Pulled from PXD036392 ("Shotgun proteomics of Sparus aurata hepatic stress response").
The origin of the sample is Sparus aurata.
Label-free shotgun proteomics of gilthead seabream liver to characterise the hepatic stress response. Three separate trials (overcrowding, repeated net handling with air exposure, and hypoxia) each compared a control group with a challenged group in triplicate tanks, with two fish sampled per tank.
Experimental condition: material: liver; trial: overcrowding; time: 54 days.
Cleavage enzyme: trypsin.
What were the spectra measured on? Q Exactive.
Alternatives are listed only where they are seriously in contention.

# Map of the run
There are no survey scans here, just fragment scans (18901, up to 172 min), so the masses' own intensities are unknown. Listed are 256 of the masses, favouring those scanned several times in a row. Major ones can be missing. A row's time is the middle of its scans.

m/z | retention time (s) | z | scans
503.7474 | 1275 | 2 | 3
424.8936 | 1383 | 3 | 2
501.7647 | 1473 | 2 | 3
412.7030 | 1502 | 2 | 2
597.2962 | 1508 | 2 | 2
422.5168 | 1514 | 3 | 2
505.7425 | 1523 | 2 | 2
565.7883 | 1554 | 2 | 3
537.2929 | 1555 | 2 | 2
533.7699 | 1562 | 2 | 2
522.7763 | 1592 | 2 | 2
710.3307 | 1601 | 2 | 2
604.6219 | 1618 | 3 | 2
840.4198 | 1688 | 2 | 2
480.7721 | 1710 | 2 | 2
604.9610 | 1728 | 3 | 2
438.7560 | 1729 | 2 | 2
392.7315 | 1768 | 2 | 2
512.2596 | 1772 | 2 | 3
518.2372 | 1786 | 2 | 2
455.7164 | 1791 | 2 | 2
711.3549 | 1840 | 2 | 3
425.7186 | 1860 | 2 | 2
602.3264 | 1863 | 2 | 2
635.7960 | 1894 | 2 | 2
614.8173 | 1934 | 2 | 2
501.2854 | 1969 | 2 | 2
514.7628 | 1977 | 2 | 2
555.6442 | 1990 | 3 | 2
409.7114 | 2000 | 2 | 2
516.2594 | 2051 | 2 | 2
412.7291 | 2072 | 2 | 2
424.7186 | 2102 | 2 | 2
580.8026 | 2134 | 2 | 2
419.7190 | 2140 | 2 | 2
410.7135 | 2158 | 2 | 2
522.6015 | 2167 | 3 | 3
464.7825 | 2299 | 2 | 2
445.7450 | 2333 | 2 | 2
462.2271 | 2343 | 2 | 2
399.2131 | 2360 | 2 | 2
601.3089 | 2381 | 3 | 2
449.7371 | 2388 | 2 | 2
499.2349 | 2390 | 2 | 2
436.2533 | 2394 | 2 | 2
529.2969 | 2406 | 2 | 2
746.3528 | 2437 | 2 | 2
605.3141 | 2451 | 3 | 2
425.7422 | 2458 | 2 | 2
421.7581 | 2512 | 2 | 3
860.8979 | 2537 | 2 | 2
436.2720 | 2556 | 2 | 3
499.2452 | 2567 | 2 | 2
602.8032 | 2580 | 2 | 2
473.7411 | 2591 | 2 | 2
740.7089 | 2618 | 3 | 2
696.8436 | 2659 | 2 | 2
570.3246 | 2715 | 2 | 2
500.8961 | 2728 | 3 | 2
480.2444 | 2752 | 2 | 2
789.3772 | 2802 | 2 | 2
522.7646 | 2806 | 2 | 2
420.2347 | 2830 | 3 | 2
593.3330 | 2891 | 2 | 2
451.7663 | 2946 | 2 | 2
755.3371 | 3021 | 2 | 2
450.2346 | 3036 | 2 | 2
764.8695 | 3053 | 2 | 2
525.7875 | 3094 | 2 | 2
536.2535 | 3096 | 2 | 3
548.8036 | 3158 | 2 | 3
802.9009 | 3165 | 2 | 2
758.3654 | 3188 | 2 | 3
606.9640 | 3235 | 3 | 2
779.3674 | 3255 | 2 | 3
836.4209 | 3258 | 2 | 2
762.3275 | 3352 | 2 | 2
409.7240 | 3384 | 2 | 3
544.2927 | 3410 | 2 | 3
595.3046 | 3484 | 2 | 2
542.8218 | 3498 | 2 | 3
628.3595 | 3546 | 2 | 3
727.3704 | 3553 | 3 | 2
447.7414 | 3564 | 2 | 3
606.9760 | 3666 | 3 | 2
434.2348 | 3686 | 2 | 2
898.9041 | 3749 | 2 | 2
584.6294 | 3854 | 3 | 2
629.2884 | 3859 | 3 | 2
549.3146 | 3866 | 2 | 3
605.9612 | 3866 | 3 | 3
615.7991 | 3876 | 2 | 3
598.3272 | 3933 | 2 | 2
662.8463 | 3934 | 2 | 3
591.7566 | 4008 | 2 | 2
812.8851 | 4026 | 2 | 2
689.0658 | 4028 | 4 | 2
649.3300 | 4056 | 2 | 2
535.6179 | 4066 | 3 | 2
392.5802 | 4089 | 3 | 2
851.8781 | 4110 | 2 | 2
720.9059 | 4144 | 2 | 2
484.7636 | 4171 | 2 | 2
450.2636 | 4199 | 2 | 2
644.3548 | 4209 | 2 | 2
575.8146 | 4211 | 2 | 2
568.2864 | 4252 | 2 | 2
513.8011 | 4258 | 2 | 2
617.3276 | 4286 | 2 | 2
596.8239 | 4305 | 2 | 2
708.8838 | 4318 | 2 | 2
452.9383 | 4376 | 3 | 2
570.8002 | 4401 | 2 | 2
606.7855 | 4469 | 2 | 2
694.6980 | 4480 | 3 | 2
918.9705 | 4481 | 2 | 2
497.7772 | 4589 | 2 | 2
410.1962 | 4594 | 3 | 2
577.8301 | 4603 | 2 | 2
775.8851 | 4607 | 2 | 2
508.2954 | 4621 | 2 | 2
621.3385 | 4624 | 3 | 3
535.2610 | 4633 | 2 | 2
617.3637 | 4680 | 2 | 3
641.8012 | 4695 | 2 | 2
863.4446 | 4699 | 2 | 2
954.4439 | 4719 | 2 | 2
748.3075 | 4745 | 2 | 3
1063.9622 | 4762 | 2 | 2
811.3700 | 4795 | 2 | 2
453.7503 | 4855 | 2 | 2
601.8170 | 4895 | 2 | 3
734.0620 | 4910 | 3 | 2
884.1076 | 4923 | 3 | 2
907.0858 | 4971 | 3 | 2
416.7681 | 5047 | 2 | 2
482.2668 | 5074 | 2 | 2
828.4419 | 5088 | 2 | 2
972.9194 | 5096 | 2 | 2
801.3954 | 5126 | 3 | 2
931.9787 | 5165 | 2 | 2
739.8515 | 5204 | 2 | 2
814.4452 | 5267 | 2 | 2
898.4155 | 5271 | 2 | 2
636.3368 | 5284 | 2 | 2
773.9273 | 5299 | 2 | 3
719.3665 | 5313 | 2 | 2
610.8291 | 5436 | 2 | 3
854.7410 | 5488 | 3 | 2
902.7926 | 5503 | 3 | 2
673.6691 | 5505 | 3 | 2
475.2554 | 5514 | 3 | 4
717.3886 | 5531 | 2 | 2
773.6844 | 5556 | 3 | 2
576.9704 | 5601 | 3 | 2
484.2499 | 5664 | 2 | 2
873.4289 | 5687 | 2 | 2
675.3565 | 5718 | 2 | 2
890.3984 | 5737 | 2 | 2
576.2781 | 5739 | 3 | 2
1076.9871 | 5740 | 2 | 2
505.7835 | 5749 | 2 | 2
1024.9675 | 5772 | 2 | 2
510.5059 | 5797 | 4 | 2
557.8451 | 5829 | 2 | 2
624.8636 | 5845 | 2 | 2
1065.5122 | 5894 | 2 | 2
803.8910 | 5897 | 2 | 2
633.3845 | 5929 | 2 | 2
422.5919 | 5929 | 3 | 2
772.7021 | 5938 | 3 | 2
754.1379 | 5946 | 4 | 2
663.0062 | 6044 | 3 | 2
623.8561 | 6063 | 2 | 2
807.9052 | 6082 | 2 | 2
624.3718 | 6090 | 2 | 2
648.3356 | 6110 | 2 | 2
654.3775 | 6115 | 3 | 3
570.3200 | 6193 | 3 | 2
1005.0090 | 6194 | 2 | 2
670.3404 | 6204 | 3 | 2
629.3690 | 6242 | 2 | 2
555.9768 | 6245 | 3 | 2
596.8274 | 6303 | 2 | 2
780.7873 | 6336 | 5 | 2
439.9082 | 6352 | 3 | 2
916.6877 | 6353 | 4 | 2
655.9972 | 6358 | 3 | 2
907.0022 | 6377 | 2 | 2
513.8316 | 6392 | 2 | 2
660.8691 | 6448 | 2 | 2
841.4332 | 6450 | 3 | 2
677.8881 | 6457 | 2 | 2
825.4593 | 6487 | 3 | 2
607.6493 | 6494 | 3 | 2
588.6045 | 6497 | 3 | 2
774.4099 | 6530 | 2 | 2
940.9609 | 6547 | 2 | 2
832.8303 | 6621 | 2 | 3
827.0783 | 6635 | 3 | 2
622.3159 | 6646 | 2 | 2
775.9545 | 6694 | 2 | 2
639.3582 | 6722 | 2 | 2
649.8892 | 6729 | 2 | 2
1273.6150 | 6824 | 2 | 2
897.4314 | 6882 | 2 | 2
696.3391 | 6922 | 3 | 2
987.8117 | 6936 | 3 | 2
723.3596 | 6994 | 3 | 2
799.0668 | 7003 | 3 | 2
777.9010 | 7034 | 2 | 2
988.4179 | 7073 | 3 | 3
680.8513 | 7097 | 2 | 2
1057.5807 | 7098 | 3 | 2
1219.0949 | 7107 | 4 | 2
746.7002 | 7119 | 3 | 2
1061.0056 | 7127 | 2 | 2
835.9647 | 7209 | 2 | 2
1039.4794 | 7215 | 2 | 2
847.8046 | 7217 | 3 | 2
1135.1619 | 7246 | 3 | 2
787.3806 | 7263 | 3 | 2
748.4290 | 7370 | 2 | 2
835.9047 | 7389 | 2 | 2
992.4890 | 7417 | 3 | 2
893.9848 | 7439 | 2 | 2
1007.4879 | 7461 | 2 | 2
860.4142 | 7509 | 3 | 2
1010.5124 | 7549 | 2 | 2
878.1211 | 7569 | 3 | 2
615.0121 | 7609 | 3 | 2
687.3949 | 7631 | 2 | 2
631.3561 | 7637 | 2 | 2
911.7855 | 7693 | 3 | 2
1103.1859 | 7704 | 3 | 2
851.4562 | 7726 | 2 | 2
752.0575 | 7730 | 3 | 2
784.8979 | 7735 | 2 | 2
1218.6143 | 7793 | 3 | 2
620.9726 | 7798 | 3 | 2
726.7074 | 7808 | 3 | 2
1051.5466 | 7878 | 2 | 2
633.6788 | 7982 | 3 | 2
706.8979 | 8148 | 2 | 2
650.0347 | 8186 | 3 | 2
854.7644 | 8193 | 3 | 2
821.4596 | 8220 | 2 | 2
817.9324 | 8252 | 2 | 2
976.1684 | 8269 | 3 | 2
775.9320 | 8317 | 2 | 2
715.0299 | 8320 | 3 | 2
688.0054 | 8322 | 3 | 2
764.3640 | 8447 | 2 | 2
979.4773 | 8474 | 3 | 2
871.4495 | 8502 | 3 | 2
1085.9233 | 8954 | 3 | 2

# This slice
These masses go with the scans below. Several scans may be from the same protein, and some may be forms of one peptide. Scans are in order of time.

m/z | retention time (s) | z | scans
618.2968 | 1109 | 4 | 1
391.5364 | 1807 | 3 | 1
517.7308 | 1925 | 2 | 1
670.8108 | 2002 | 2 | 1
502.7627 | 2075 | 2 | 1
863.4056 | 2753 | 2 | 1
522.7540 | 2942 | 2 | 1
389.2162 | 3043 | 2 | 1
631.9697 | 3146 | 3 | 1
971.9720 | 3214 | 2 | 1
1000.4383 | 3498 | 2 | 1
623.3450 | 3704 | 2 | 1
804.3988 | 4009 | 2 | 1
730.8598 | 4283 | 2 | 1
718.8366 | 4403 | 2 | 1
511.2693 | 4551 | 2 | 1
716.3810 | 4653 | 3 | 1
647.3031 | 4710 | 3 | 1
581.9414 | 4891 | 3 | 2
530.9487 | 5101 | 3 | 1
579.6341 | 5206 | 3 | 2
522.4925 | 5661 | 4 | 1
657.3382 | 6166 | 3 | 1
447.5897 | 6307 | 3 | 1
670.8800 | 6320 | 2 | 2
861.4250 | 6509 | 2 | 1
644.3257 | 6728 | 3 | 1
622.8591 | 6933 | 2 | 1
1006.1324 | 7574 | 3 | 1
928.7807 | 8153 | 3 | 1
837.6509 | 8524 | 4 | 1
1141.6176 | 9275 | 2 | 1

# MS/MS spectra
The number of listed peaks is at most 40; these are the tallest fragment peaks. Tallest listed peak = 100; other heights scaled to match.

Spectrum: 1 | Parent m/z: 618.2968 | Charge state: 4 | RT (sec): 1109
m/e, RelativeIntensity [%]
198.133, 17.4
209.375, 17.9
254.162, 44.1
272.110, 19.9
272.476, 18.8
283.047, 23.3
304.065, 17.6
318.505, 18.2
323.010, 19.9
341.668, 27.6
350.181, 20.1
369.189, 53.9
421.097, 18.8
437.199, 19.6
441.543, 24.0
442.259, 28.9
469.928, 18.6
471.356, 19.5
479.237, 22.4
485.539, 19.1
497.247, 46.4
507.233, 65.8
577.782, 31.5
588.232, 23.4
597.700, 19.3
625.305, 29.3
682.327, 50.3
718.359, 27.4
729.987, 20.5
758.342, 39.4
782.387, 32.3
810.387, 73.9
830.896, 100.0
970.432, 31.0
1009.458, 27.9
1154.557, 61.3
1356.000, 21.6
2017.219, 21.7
Fragment annotation:
b2	254.162
y8^3	272.476
b6^2	341.668
b3	369.189
b4-H2O	479.237
b4	497.247
int PGSQH	507.233
y12^2	577.782
b5	625.305
b6	682.327
a7	782.387
b7	810.387
y17^2	830.896
y12	1154.557
Top candidate: RPDQQGQPGSQHPGGQGEGRPGDK [90%]
Protein: SERPINE1 mRNA binding protein 1b (serbp1b, A0A671UR89)

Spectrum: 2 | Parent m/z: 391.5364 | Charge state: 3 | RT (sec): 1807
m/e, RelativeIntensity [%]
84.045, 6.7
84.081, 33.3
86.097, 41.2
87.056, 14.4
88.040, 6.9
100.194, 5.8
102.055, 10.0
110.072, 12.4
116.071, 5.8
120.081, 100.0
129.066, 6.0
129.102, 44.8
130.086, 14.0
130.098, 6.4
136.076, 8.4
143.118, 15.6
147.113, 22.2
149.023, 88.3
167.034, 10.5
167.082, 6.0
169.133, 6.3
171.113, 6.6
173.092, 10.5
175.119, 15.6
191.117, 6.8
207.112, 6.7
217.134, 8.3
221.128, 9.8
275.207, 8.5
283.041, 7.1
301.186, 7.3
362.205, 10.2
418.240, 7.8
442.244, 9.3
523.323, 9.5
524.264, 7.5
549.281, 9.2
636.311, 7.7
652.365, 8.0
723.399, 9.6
Fragment annotation:
immonium E-H2O	84.045
immonium K-NH3	84.081
a1	87.056
immonium E	102.055
immonium F	120.081
y1-H2O	129.102
y1-NH3	130.086
y1	147.113
y2	275.207
y6^2	362.205
y4	523.323
y5	652.365
y6	723.399
Top candidate: NSTFAETFKK [99%]
Protein: Transketolase (TKTL2, A0A671UQV0)

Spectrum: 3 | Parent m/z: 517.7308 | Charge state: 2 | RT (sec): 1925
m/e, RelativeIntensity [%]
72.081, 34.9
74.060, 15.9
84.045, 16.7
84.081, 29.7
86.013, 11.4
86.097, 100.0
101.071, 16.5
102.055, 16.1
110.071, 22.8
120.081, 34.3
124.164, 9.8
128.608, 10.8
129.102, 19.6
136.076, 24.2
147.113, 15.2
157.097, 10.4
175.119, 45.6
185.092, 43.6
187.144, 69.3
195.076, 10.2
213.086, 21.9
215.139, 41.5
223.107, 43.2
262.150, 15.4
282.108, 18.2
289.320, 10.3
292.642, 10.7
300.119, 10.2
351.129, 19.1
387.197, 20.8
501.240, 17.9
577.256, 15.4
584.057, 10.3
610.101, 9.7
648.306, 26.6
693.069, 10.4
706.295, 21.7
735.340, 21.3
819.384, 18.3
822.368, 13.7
Fragment annotation:
immonium F	120.081
y1	175.119
a2	185.092
b2-H2O	195.076
b2	213.086
b3-H2O	282.108
b3	300.119
y3	387.197
y4	501.240
y5	648.306
y6	735.340
y7	822.368
Top candidate: DPSSFNPDR [99%]
Protein: Cytochrome P450 1A1 (cyp1a1, O42457)

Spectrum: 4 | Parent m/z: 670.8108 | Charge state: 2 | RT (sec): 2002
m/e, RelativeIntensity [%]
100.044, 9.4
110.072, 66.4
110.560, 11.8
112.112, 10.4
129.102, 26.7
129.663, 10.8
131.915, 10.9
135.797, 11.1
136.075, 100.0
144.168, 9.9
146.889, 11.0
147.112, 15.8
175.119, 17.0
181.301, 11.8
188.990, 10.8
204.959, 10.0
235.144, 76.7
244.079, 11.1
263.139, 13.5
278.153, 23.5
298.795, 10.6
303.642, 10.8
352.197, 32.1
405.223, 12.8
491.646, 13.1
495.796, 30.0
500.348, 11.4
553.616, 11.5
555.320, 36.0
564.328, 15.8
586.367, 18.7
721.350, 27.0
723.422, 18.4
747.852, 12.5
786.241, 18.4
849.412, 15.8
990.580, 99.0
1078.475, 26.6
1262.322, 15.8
Fragment annotation:
y1-H2O	129.102
immonium Y	136.075
y1	147.112
a2	235.144
b2	263.139
y2	278.153
y6	721.350
y7	849.412
y9	1078.475
Top candidate: VYNDQSVEQMK [99%]
Protein: Caspase-3 (CAS3, B6D3J2)

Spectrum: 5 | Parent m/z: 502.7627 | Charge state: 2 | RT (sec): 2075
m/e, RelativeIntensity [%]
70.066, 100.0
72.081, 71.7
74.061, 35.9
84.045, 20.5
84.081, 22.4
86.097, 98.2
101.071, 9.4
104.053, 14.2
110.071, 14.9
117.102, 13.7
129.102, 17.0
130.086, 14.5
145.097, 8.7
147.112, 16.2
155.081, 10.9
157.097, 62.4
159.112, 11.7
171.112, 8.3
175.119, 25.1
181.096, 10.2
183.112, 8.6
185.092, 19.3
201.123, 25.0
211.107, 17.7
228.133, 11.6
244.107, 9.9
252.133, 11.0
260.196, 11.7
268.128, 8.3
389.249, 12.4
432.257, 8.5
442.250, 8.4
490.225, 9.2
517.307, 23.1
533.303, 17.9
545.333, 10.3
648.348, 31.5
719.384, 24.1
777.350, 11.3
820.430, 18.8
Fragment annotation:
immonium P	70.066
immonium T	74.061
immonium Q-NH3	84.045
immonium L/I	86.097
immonium Q	101.071
immonium M	104.053
a2	157.097
y1	175.119
b2	185.092
b3-H2O	268.128
y3	389.249
y4	517.307
y5	648.348
y6	719.384
y7	820.430
Top candidate: SPTAMQLTR [99%]
Protein: Mitochondrial glutamate carrier 1 (slc25a22a, A0A671WQK7)

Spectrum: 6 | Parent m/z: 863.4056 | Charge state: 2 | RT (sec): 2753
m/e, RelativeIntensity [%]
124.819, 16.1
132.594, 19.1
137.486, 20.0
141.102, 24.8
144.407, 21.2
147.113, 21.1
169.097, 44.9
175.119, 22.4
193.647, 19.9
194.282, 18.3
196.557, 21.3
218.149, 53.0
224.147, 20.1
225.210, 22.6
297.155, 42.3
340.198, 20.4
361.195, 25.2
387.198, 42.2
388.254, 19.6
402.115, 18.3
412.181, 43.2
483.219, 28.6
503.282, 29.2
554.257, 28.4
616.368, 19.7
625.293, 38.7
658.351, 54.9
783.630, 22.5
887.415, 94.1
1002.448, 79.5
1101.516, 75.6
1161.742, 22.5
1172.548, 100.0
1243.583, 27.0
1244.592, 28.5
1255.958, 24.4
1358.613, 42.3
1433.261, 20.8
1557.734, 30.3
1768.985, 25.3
Fragment annotation:
a2	141.102
b2	169.097
y1	175.119
int PAQ	297.155
y3	387.198
int PAQD	412.181
b5	483.219
b6	554.257
b7	625.293
y6	658.351
y9	887.415
y10	1002.448
y11	1101.516
y12	1172.548
y13	1243.583
y13+i	1244.592
y14	1358.613
Top candidate: APAQDAAVDGGDASLPDR [99%]
Protein: Hemopexin (hpxb, A0A671UBA2)

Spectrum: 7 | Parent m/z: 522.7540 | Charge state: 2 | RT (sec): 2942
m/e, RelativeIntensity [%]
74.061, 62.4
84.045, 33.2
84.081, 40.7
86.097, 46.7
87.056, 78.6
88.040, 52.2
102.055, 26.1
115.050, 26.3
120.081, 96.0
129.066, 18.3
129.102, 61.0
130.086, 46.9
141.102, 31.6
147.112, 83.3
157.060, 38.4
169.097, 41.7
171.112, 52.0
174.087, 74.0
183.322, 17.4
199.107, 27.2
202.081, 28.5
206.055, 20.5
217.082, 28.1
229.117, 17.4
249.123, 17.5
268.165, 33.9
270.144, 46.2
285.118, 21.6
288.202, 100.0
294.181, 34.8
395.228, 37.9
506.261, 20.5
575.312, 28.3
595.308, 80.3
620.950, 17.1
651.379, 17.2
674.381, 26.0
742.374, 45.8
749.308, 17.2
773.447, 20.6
Relative to scan 2, the neutral mass is about 128.09 Da lighter. Recurring here: that scan's y1. Moved by the same mass: scan 2's y4 to 395.228 (y3 here), y6 to 595.308 (y5 here).
Fragment annotation:
immonium T	74.061
immonium E-H2O	84.045
immonium K-NH3	84.081
a1	87.056
immonium E	102.055
immonium F	120.081
y1-H2O	129.102
y1-NH3	130.086
y1	147.112
a2	174.087
b2	202.081
int TF	249.123
b3-H2O	285.118
y2	294.181
y3	395.228
y4-H2O	506.261
y5	595.308
y6	742.374
Top candidate: NSTFAETFK [99%]
Protein: Transketolase (TKTL2, A0A671UQV0)
Looks chimeric with: TPAVVTADLR [z=2] - b2 199.107, b3 270.144, y2 288.202, y5 575.312, y6 674.381, y7 773.447

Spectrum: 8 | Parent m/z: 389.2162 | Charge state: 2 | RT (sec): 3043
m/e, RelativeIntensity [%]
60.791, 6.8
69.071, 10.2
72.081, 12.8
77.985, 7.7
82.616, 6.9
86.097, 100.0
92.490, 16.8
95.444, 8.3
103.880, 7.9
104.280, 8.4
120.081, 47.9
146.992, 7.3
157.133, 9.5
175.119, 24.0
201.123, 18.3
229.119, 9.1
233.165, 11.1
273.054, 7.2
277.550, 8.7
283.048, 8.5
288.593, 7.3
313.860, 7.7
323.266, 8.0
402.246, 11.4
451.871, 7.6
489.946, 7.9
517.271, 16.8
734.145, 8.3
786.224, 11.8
Fragment annotation: nothing assigned
Top candidate: unassigned

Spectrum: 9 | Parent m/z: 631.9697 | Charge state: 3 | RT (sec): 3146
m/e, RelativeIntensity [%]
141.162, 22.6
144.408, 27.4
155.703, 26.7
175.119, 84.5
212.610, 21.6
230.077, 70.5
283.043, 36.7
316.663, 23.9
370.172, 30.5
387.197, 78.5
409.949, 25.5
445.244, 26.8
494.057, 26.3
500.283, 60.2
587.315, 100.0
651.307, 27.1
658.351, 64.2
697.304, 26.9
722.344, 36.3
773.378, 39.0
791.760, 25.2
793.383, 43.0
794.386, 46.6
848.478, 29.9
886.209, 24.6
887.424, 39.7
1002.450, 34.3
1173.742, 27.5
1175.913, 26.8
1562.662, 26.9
Against scan 6, this peptide measures about 168.09 Da heavier. Recurring here: that scan's y1, y3, y6, y9 and y10. Moved by the same mass: that scan's b5 to 651.307 (b7 here), b6 to 722.344 (b8 here), b7 to 793.383 (b9 here).
Fragment annotation:
y1	175.119
int DGG	230.077
y3-NH3	370.172
y3	387.197
y4	500.283
y5	587.315
b7	651.307
y6	658.351
b8	722.344
y7	773.378
b9	793.383
y9	887.424
y10	1002.450
Top candidate: APAPAQDAAVDGGDASLPDR [99%]
Protein: Hemopexin (hpxb, A0A671UBA2)

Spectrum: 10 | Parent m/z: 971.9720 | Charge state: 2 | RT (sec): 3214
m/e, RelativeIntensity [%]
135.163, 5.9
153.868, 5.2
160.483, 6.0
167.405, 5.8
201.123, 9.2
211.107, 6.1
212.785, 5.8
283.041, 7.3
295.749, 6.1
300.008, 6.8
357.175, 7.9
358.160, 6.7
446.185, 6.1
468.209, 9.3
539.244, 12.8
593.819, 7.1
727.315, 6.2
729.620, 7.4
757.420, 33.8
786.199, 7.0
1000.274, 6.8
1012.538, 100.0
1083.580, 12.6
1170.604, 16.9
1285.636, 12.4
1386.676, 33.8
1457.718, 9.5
Fragment annotation:
a2	201.123
b2-H2O	211.107
int VEQ	357.175
b3	358.160
b4-H2O	468.209
b5-H2O	539.244
y7	757.420
y10	1012.538
y11	1083.580
y12	1170.604
y13	1285.636
y14	1386.676
y15	1457.718
Top candidate: EVEQATDSAPGTPATEALR [90%]
Protein: Malonyl-CoA decarboxylase, mitochondrial (MLYCD, A0A671UW74)

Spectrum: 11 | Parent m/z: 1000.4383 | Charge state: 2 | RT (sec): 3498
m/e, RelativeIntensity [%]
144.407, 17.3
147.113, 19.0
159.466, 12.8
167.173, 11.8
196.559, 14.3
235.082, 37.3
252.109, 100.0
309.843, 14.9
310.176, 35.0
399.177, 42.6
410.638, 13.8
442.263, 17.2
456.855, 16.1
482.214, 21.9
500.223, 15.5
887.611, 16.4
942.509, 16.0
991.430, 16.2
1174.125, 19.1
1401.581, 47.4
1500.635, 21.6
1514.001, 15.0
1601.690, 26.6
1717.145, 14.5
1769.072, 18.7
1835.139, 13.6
Fragment annotation:
y1	147.113
b2-NH3	235.082
b2	252.109
y2	310.176
b3	399.177
b4-H2O	482.214
b4	500.223
parent-H2O^2	991.430
y11	1401.581
y12	1500.635
y13	1601.690
Top candidate: NHFTVAQNEEFEEDYK [90%]
Protein: Sulfotransferase (LOC115584909, A0A671VKQ3)

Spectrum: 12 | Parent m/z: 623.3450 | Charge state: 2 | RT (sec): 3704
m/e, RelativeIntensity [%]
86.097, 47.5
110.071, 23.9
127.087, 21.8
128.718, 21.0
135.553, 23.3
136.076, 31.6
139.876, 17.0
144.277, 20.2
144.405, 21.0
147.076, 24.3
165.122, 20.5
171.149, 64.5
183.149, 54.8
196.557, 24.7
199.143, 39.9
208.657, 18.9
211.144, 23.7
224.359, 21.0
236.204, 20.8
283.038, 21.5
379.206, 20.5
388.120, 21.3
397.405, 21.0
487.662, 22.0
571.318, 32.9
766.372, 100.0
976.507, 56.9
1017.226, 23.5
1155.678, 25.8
Fragment annotation:
immonium L/I	86.097
immonium Y	136.076
a2	171.149
b2	199.143
y6	766.372
y8	976.507
Top candidate: VVAPLPTYETR [90%]
Protein: Malonyl-CoA decarboxylase, mitochondrial (MLYCD, A0A671UW74)

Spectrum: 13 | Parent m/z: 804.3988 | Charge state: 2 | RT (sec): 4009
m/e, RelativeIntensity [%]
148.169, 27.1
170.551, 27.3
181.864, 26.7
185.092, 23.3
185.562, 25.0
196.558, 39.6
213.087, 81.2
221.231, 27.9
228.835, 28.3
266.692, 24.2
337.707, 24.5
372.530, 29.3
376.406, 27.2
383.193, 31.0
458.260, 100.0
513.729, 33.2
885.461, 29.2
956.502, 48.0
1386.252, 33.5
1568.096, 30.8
Fragment annotation:
int PDVA	383.193
y4	458.260
y8	885.461
y9	956.502
Top candidate: GAPDPDVADAQIPVDK [60%]
Protein: NAD-dependent protein deacylase sirtuin-5, mitochondrial (sirt5b, A0AAU7YGC7), if the peptide is right

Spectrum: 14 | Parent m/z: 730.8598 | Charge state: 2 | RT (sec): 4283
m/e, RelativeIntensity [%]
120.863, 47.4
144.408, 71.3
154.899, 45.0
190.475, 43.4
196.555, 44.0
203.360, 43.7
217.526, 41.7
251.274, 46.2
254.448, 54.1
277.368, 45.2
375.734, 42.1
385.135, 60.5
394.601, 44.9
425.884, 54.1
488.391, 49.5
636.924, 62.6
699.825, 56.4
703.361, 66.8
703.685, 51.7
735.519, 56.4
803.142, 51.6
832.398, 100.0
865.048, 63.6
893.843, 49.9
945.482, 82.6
Fragment annotation:
b4-H2O	385.135
y6	703.361
y7	832.398
y8	945.482
Top candidate: EASDLLEADQIEK [90%]
Protein: Oxidation resistance protein 1 (OXR1, A0A671VIS8)

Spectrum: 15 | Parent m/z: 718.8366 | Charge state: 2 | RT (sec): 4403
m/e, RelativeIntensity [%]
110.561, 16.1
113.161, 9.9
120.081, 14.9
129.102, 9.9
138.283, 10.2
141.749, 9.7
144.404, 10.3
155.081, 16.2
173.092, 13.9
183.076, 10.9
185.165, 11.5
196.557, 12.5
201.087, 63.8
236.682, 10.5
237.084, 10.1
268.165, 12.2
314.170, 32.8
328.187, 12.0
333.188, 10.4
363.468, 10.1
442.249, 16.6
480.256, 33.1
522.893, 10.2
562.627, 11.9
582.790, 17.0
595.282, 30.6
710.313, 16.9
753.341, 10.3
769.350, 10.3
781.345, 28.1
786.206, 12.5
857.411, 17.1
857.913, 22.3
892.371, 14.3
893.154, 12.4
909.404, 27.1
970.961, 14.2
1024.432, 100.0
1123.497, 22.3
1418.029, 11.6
Fragment annotation:
immonium F	120.081
a2	173.092
b2-H2O	183.076
b2	201.087
b3	314.170
int LVD	328.187
y3	333.188
y4	480.256
y5	595.282
y6	710.313
y7	781.345
y8-NH3	892.371
y8	909.404
y9	1024.432
y10	1123.497
Top candidate: EALVDQADDFTGR [99%]
Protein: Cytochrome P450, family 2, subfamily Y, polypeptide 3 (LOC115575969, A0A671WT51)

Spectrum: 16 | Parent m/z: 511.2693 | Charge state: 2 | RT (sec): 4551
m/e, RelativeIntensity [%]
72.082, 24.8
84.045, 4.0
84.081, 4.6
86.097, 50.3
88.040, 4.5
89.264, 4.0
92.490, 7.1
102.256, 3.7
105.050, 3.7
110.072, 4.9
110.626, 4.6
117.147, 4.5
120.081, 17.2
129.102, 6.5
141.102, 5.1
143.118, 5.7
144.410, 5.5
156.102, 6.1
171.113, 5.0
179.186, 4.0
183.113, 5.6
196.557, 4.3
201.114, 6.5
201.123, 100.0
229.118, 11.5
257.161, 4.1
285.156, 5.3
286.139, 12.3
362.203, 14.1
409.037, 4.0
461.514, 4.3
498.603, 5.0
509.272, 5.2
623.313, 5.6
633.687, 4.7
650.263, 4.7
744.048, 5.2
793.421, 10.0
Fragment annotation:
immonium Q-NH3	84.045
immonium K-NH3	84.081
immonium L/I	86.097
a1	88.040
immonium F	120.081
y1-H2O	129.102
int LG-CO	143.118
int LG	171.113
a2	201.123
b2	229.118
y2-H2O	257.161
int GLN	285.156
b3	286.139
y3	362.203
y4	509.272
y5	623.313
y7	793.421
Top candidate: DLGLNFSQK [99%]
Protein: Non-selective voltage-gated ion channel VDAC3 (vdac3, A0A671YLW9)

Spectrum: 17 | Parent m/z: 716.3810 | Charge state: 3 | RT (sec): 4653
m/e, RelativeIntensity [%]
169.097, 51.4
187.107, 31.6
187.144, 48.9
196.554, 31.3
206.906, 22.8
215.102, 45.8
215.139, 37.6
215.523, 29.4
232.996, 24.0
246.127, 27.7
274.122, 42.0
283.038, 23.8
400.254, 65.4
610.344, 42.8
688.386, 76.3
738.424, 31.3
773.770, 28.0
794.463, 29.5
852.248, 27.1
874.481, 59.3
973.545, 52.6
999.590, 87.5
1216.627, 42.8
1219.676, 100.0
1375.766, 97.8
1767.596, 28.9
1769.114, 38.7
Fragment annotation:
a2	187.107
int TL-CO	187.144
b2	215.102
int TL	215.139
int C(cam)L-CO	246.127
int C(cam)L	274.122
y4	400.254
y11^2	610.344
y13^2	688.386
y15^2	794.463
y16^2	874.481
y9	999.590
y11	1219.676
y13	1375.766
Top candidate: VDNAC(cam)LVGVGYTQTLRPGVK [90%]
Protein: Non-selective voltage-gated ion channel VDAC3 (vdac3, A0A671YLW9)

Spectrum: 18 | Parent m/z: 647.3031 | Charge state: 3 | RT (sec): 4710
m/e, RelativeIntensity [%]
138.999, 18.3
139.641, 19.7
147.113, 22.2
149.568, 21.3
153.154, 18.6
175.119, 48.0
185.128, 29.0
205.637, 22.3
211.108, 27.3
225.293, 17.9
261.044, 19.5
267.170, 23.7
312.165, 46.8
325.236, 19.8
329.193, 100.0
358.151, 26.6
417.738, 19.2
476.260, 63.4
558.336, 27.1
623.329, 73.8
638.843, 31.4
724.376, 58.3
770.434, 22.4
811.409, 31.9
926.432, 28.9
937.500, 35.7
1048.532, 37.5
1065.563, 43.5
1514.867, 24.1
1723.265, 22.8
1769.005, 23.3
Fragment annotation:
y1	175.119
y5^2	312.165
y3	329.193
int GYH	358.151
y4	476.260
y5	623.329
y6	724.376
y7	811.409
y8	926.432
Top candidate: GTGYHIQAADDSTFFPGR [90%]
Protein: Elongation factor 1-beta (FARSB, A0A671XBF5)

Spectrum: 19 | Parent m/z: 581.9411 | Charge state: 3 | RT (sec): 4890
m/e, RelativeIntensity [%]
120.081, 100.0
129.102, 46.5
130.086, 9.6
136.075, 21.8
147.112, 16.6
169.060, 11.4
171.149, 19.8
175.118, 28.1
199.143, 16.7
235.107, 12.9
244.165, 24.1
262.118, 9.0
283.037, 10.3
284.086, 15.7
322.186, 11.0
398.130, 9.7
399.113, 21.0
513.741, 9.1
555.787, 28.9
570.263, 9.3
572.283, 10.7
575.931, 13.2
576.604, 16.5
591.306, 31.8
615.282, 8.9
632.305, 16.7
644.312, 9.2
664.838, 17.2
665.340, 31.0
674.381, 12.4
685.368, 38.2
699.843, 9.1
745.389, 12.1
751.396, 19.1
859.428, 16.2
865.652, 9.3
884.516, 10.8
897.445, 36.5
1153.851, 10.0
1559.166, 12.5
Fragment annotation:
immonium F	120.081
immonium Y	136.075
b2-NH3	169.060
y1	175.118
int SF	235.107
b3-NH3	284.086
y2	322.186
b4-H2O	398.130
b4-NH3	399.113
y9^2	555.787
y4	572.283
parent-H2O^3	575.931
y10^2	591.306
y11^2	664.838
y5	685.368
y7	897.445
Top candidate: QGDDFAGRPDLYSFR [99%]
Protein: Cytochrome P450 1A1 (cyp1a1, O42457)

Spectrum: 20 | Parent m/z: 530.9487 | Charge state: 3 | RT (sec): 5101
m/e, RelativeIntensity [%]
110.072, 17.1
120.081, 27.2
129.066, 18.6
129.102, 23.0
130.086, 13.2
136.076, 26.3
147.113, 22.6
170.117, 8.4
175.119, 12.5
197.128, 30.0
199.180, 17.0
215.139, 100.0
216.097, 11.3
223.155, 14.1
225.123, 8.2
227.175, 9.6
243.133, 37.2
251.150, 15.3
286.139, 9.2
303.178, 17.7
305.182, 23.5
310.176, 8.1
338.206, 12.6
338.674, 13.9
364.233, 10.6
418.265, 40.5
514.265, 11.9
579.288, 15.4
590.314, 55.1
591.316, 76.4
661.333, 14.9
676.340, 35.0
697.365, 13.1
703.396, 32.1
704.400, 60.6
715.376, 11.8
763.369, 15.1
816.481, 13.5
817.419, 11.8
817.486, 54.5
Fragment annotation:
immonium H	110.072
immonium F	120.081
immonium Y	136.076
y1	175.119
a2	223.155
b2	251.150
y2	303.178
y5^2	338.674
b3	364.233
y4	579.288
y5	676.340
b6-H2O	697.365
b6	715.376
y6	763.369
Top candidate: HIITYSLSPFEQR [99%]
Protein: Cytochrome b-c1 complex subunit 8 (UQCRQ, A0A0F6MX78)
Looks chimeric with: EILLGDLGTK [z=2] - y1 147.113, b2 243.133, y3 305.182, y4 418.265, y6 590.314, y7 703.396, y8 816.481

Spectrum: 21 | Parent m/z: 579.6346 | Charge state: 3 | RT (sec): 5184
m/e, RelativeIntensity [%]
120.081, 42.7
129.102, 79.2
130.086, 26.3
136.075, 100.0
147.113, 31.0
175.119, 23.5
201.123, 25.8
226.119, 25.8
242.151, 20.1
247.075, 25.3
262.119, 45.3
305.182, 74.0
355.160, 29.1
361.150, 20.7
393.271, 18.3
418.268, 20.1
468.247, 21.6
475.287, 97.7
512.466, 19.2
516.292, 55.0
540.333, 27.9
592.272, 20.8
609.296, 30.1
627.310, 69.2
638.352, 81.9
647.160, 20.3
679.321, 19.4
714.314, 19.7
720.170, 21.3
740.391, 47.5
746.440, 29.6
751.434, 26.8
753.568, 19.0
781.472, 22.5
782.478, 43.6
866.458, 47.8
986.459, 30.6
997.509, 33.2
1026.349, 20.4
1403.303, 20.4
Fragment annotation:
y1-H2O	129.102
y1-NH3	130.086
immonium Y	136.075
y1	147.113
y2-NH3	201.123
int PQ	226.119
int MD	247.075
y3	305.182
int PQE	355.160
y4	418.268
int PQEL	468.247
y5	475.287
b6-H2O	609.296
b6	627.310
y6	638.352
int PQELMD	714.314
b7	740.391
y7	751.434
y8	866.458
b9	986.459
y9	997.509
Top candidate: SGKPQELMDLYGISAK [99%]
Protein: Transketolase (TKTL2, A0A671UQV0)

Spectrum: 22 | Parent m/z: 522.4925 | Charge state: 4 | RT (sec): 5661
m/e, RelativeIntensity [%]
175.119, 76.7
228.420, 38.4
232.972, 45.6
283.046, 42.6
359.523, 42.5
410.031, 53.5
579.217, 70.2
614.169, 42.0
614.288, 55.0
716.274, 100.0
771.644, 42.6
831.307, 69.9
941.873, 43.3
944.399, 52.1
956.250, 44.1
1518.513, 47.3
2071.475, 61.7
Fragment annotation:
y1	175.119
y4	579.217
b5	614.288
y5	716.274
y6	831.307
y7	944.399
Top candidate: DNIRDITDSLIDHC(cam)EDR [90%]
Protein: Cytochrome P450 1A1 (cyp1a1, O42457)

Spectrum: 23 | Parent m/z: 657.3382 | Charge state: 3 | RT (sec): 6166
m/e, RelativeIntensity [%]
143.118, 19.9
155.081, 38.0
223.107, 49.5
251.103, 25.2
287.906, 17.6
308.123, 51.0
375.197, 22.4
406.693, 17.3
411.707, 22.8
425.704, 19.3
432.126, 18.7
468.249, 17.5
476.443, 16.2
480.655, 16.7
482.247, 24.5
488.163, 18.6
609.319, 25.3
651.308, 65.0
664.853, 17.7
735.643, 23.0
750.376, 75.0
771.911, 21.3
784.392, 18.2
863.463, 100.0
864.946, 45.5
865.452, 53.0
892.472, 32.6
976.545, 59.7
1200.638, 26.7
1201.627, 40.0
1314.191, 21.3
Fragment annotation:
int GP	155.081
y3	375.197
y16^3	609.319
y5	651.308
y11^2	664.853
y6	750.376
y13^2	771.911
y7	863.463
y15^2	864.946
y15^2+i	865.452
y8	976.545
y10	1200.638
Top candidate: SGPGETLQSHLLVFEAER [99%]
Protein: Zgc:154075 (zgc:154075, A0A671TKZ0)

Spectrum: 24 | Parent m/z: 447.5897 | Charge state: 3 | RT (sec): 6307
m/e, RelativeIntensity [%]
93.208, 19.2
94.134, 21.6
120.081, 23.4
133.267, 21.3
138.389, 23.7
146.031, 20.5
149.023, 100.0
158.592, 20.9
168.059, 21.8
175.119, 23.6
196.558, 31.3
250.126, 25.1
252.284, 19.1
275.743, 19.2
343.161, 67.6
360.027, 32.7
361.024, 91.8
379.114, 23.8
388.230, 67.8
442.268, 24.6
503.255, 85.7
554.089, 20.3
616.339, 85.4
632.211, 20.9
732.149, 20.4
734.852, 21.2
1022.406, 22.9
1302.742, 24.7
Fragment annotation:
y1	175.119
b3	343.161
y3	388.230
y4	503.255
y5	616.339
Top candidate: LDNLVAVIDVNR [90%]
Protein: Transketolase (TKTL2, A0A671UQV0)

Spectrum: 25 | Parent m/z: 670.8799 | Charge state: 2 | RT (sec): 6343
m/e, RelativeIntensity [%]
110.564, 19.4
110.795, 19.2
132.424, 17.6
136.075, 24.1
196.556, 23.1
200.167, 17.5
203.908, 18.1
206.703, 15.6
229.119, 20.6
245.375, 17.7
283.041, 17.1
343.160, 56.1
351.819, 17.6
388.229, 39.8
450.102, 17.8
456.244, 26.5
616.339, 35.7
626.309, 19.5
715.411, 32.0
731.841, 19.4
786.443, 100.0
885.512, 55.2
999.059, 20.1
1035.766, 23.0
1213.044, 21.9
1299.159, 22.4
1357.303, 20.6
Same neutral mass as scan 24, in a different charge state. Shared peaks include that scan's b3, y3 and y5.
Fragment annotation:
b2	229.119
b3	343.160
y3	388.229
b4	456.244
y5	616.339
y6	715.411
y7	786.443
y8	885.512
Top candidate: LDNLVAVIDVNR [99%]
Protein: Transketolase (TKTL2, A0A671UQV0)

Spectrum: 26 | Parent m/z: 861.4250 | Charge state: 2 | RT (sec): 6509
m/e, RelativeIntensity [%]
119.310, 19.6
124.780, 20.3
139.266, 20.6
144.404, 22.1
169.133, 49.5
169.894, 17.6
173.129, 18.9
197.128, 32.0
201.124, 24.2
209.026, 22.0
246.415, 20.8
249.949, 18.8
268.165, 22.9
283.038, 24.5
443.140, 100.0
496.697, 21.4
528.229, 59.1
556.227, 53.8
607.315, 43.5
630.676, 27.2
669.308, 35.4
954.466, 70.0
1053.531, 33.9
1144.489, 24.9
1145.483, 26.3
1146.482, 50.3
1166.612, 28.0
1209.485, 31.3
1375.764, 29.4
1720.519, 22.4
Fragment annotation:
b4	443.140
a5	528.229
b5	556.227
y5	607.315
b6	669.308
y8	954.466
y9	1053.531
y10	1166.612
Top candidate: (pyro)-QSEDILVAEFPEHPK [90%]
Protein: Prolyl endopeptidase (LOC115579481, A0A671VTG7)

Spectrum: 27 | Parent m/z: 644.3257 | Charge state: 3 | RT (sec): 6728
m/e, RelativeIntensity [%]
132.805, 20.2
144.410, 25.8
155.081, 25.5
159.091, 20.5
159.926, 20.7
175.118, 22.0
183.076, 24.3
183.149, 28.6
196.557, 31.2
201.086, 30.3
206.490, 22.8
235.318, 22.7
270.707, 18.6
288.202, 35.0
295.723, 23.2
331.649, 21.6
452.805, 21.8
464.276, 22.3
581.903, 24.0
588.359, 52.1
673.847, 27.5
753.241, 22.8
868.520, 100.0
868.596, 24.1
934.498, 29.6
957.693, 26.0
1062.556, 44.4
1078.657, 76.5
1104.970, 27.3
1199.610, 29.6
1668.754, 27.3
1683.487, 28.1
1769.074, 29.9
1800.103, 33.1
Fragment annotation:
y1	175.118
b2-H2O	183.076
b2	201.086
y2	288.202
y10^2	673.847
y7	934.498
y8	1062.556
y9	1199.610
Top candidate: EAEAAIFHQQLFEELR [90%]
Protein: Pyruvate kinase (PKLR, A0A671X2A5)

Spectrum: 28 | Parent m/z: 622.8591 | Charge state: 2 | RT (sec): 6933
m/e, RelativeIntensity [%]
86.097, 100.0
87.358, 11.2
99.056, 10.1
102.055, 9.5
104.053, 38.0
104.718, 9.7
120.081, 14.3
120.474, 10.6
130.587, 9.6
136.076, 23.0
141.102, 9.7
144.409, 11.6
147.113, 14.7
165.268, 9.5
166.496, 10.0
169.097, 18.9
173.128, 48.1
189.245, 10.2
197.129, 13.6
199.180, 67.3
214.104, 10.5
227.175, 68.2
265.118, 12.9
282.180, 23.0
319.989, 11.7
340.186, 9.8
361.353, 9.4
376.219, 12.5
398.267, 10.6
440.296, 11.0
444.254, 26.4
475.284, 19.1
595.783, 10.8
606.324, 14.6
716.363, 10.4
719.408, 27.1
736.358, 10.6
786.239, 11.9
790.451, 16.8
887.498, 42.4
Fragment annotation:
immonium L/I	86.097
immonium M	104.053
int PA-CO	141.102
y1	147.113
int PA	169.097
a2	199.180
b2	227.175
int PAL	282.180
y4	376.219
y9^2	444.254
y5	475.284
y6	606.324
y7	719.408
y8	790.451
y9	887.498
Top candidate: LLMPALMVTAGK [99%]
Protein: Epoxide hydrolase 2, cytoplasmic (LOC115577027, A0A671Z0Y3)

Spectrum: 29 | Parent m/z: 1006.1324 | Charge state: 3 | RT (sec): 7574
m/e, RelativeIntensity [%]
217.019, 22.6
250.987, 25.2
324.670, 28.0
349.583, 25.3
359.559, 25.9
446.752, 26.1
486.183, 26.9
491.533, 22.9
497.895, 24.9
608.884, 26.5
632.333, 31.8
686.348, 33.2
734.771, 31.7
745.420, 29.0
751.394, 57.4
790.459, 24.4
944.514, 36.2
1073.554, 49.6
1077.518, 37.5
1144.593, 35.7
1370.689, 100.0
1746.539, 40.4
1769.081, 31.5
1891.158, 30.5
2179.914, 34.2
Fragment annotation:
int PGEDS	486.183
y5	632.333
y6	745.420
y8	944.514
y9	1073.554
y10	1144.593
y12	1370.689
Top candidate: SDSTTSPTSPGEDSPLSPEAEQALQSLER [60%]
Protein: Myosin, light chain kinase 5 (mylk5, A0A671XSJ6), if the peptide is right

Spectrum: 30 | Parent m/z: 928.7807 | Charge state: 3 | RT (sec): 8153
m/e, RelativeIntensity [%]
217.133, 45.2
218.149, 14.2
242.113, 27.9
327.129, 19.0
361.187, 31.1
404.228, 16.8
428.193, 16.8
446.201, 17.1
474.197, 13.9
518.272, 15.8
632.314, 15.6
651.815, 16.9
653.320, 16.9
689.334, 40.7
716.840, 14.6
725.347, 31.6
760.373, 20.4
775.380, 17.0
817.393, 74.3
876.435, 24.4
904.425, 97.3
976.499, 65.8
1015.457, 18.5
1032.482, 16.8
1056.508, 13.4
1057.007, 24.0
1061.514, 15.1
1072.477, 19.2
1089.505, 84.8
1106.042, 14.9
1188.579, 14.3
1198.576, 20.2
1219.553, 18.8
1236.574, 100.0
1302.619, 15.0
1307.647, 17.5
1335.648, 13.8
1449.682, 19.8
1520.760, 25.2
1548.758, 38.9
Fragment annotation: nothing assigned
Top candidate: no reliable match

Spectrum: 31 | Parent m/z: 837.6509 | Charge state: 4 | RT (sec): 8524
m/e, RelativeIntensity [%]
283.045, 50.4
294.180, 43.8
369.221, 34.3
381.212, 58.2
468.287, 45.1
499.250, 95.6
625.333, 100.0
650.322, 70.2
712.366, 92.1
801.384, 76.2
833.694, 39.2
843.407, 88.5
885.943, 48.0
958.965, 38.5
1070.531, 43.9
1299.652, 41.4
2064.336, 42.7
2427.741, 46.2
Fragment annotation:
y2	294.180
y3	381.212
b5	499.250
y5	625.333
b12^2	650.322
y6	712.366
y7	843.407
y9	1070.531
Top candidate: TGKPDPGEVFRDPPFQFNTM(ox)NLMSPFSFK [90%]
Protein: 3-hydroxyanthranilate 3,4-dioxygenase (HAAO, A0A671V7P0)

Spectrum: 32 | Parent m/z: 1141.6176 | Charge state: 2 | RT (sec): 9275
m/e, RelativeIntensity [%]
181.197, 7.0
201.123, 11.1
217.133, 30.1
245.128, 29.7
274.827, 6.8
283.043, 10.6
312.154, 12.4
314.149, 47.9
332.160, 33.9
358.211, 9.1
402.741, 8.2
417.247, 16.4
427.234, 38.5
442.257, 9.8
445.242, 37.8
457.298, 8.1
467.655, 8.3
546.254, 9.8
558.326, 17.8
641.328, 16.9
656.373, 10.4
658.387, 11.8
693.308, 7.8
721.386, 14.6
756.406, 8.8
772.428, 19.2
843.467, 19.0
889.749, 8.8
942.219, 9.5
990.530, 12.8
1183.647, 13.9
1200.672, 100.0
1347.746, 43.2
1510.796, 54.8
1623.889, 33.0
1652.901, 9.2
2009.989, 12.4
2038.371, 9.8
Fragment annotation:
int SI	201.123
int PF-CO	217.133
int PF	245.128
b3	312.154
int PFS-H2O	314.149
int PFS	332.160
int FPL	358.211
int PFSI	445.242
b5	546.254
int PFSII	558.326
b6-H2O	641.328
int PLFANL	656.373
y6	658.387
int PFSIIY	721.386
b7	772.428
y8	843.467
y9	990.530
y11-NH3	1183.647
y11	1200.672
y12	1347.746
b13	1510.796
y14	1623.889
Top candidate: DVPFSIIYFPLFANLNNLGK [99%]
Protein: Mitochondrial glutamate carrier 1 (slc25a22a, A0A671WQK7)

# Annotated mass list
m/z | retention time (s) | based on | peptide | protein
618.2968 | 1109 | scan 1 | RPDQQGQPGSQHPGGQGEGRPGDK | serbp1b
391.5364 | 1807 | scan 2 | NSTFAETFKK | TKTL2
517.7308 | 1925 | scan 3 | DPSSFNPDR | cyp1a1
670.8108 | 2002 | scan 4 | VYNDQSVEQMK | CAS3
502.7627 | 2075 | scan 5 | SPTAMQLTR | slc25a22a
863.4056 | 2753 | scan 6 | APAQDAAVDGGDASLPDR | hpxb
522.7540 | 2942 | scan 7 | NSTFAETFK | TKTL2
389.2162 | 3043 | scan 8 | unassigned | -
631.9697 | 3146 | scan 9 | APAPAQDAAVDGGDASLPDR | hpxb
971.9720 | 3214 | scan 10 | EVEQATDSAPGTPATEALR | MLYCD
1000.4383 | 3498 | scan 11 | NHFTVAQNEEFEEDYK | Sulfotransferase (A0A671VKQ3)
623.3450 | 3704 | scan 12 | VVAPLPTYETR | MLYCD
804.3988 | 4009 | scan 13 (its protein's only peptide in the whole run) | GAPDPDVADAQIPVDK (uncertain) | sirt5b, if the peptide is right (rests on one peptide)
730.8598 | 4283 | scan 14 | EASDLLEADQIEK | OXR1
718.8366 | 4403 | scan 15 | EALVDQADDFTGR | Cytochrome P450, family 2, subfamily Y, polypeptide 3 (A0A671WT51)
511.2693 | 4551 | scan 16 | DLGLNFSQK | vdac3
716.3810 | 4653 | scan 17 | VDNAC(cam)LVGVGYTQTLRPGVK | vdac3
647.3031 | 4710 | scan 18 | GTGYHIQAADDSTFFPGR | FARSB
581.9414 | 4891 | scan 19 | QGDDFAGRPDLYSFR | cyp1a1
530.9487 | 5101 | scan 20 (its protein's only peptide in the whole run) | HIITYSLSPFEQR | UQCRQ (rests on one peptide)
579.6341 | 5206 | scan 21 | SGKPQELMDLYGISAK | TKTL2
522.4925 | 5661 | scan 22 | DNIRDITDSLIDHC(cam)EDR | cyp1a1
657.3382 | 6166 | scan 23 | SGPGETLQSHLLVFEAER | Zgc:154075 (A0A671TKZ0)
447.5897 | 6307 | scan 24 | LDNLVAVIDVNR | TKTL2
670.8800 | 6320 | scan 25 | LDNLVAVIDVNR | TKTL2
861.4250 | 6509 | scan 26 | (pyro)-QSEDILVAEFPEHPK | Prolyl endopeptidase (A0A671VTG7)
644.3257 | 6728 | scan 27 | EAEAAIFHQQLFEELR | PKLR
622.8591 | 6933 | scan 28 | LLMPALMVTAGK | Epoxide hydrolase 2, cytoplasmic (A0A671Z0Y3)
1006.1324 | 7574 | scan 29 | SDSTTSPTSPGEDSPLSPEAEQALQSLER (uncertain) | mylk5, if the peptide is right
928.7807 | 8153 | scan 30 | unassigned | -
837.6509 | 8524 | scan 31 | TGKPDPGEVFRDPPFQFNTM(ox)NLMSPFSFK | HAAO
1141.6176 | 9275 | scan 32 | DVPFSIIYFPLFANLNNLGK | slc25a22a

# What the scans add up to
- Scans 2, 7, 21, 24 and 25: 4 peptides of Transketolase (TKTL2, A0A671UQV0). These scans cover residues 175-186, 348-357 and 599-614 of its 626 residues.
- Scans 3, 19 and 22: 3 peptides of Cytochrome P450 1A1 (cyp1a1, O42457). These scans cover residues 104-118, 281-297 and 428-436 of its 521 residues.
- Scans 5 and 32: 2 peptides of Mitochondrial glutamate carrier 1 (slc25a22a, A0A671WQK7). These scans cover residues 170-178 and 200-219 of its 326 residues.
- Scans 6 and 9: 2 peptides of Hemopexin (hpxb, A0A671UBA2). These scans cover residues 20-39 of its 435 residues.
- Scans 10 and 12: 2 peptides of Malonyl-CoA decarboxylase, mitochondrial (MLYCD, A0A671UW74). These scans cover residues 56-66 and 369-387 of its 504 residues.
- Scans 16 and 17: 2 peptides of Non-selective voltage-gated ion channel VDAC3 (vdac3, A0A671YLW9). These scans cover residues 96-104 and 267-286 of its 313 residues.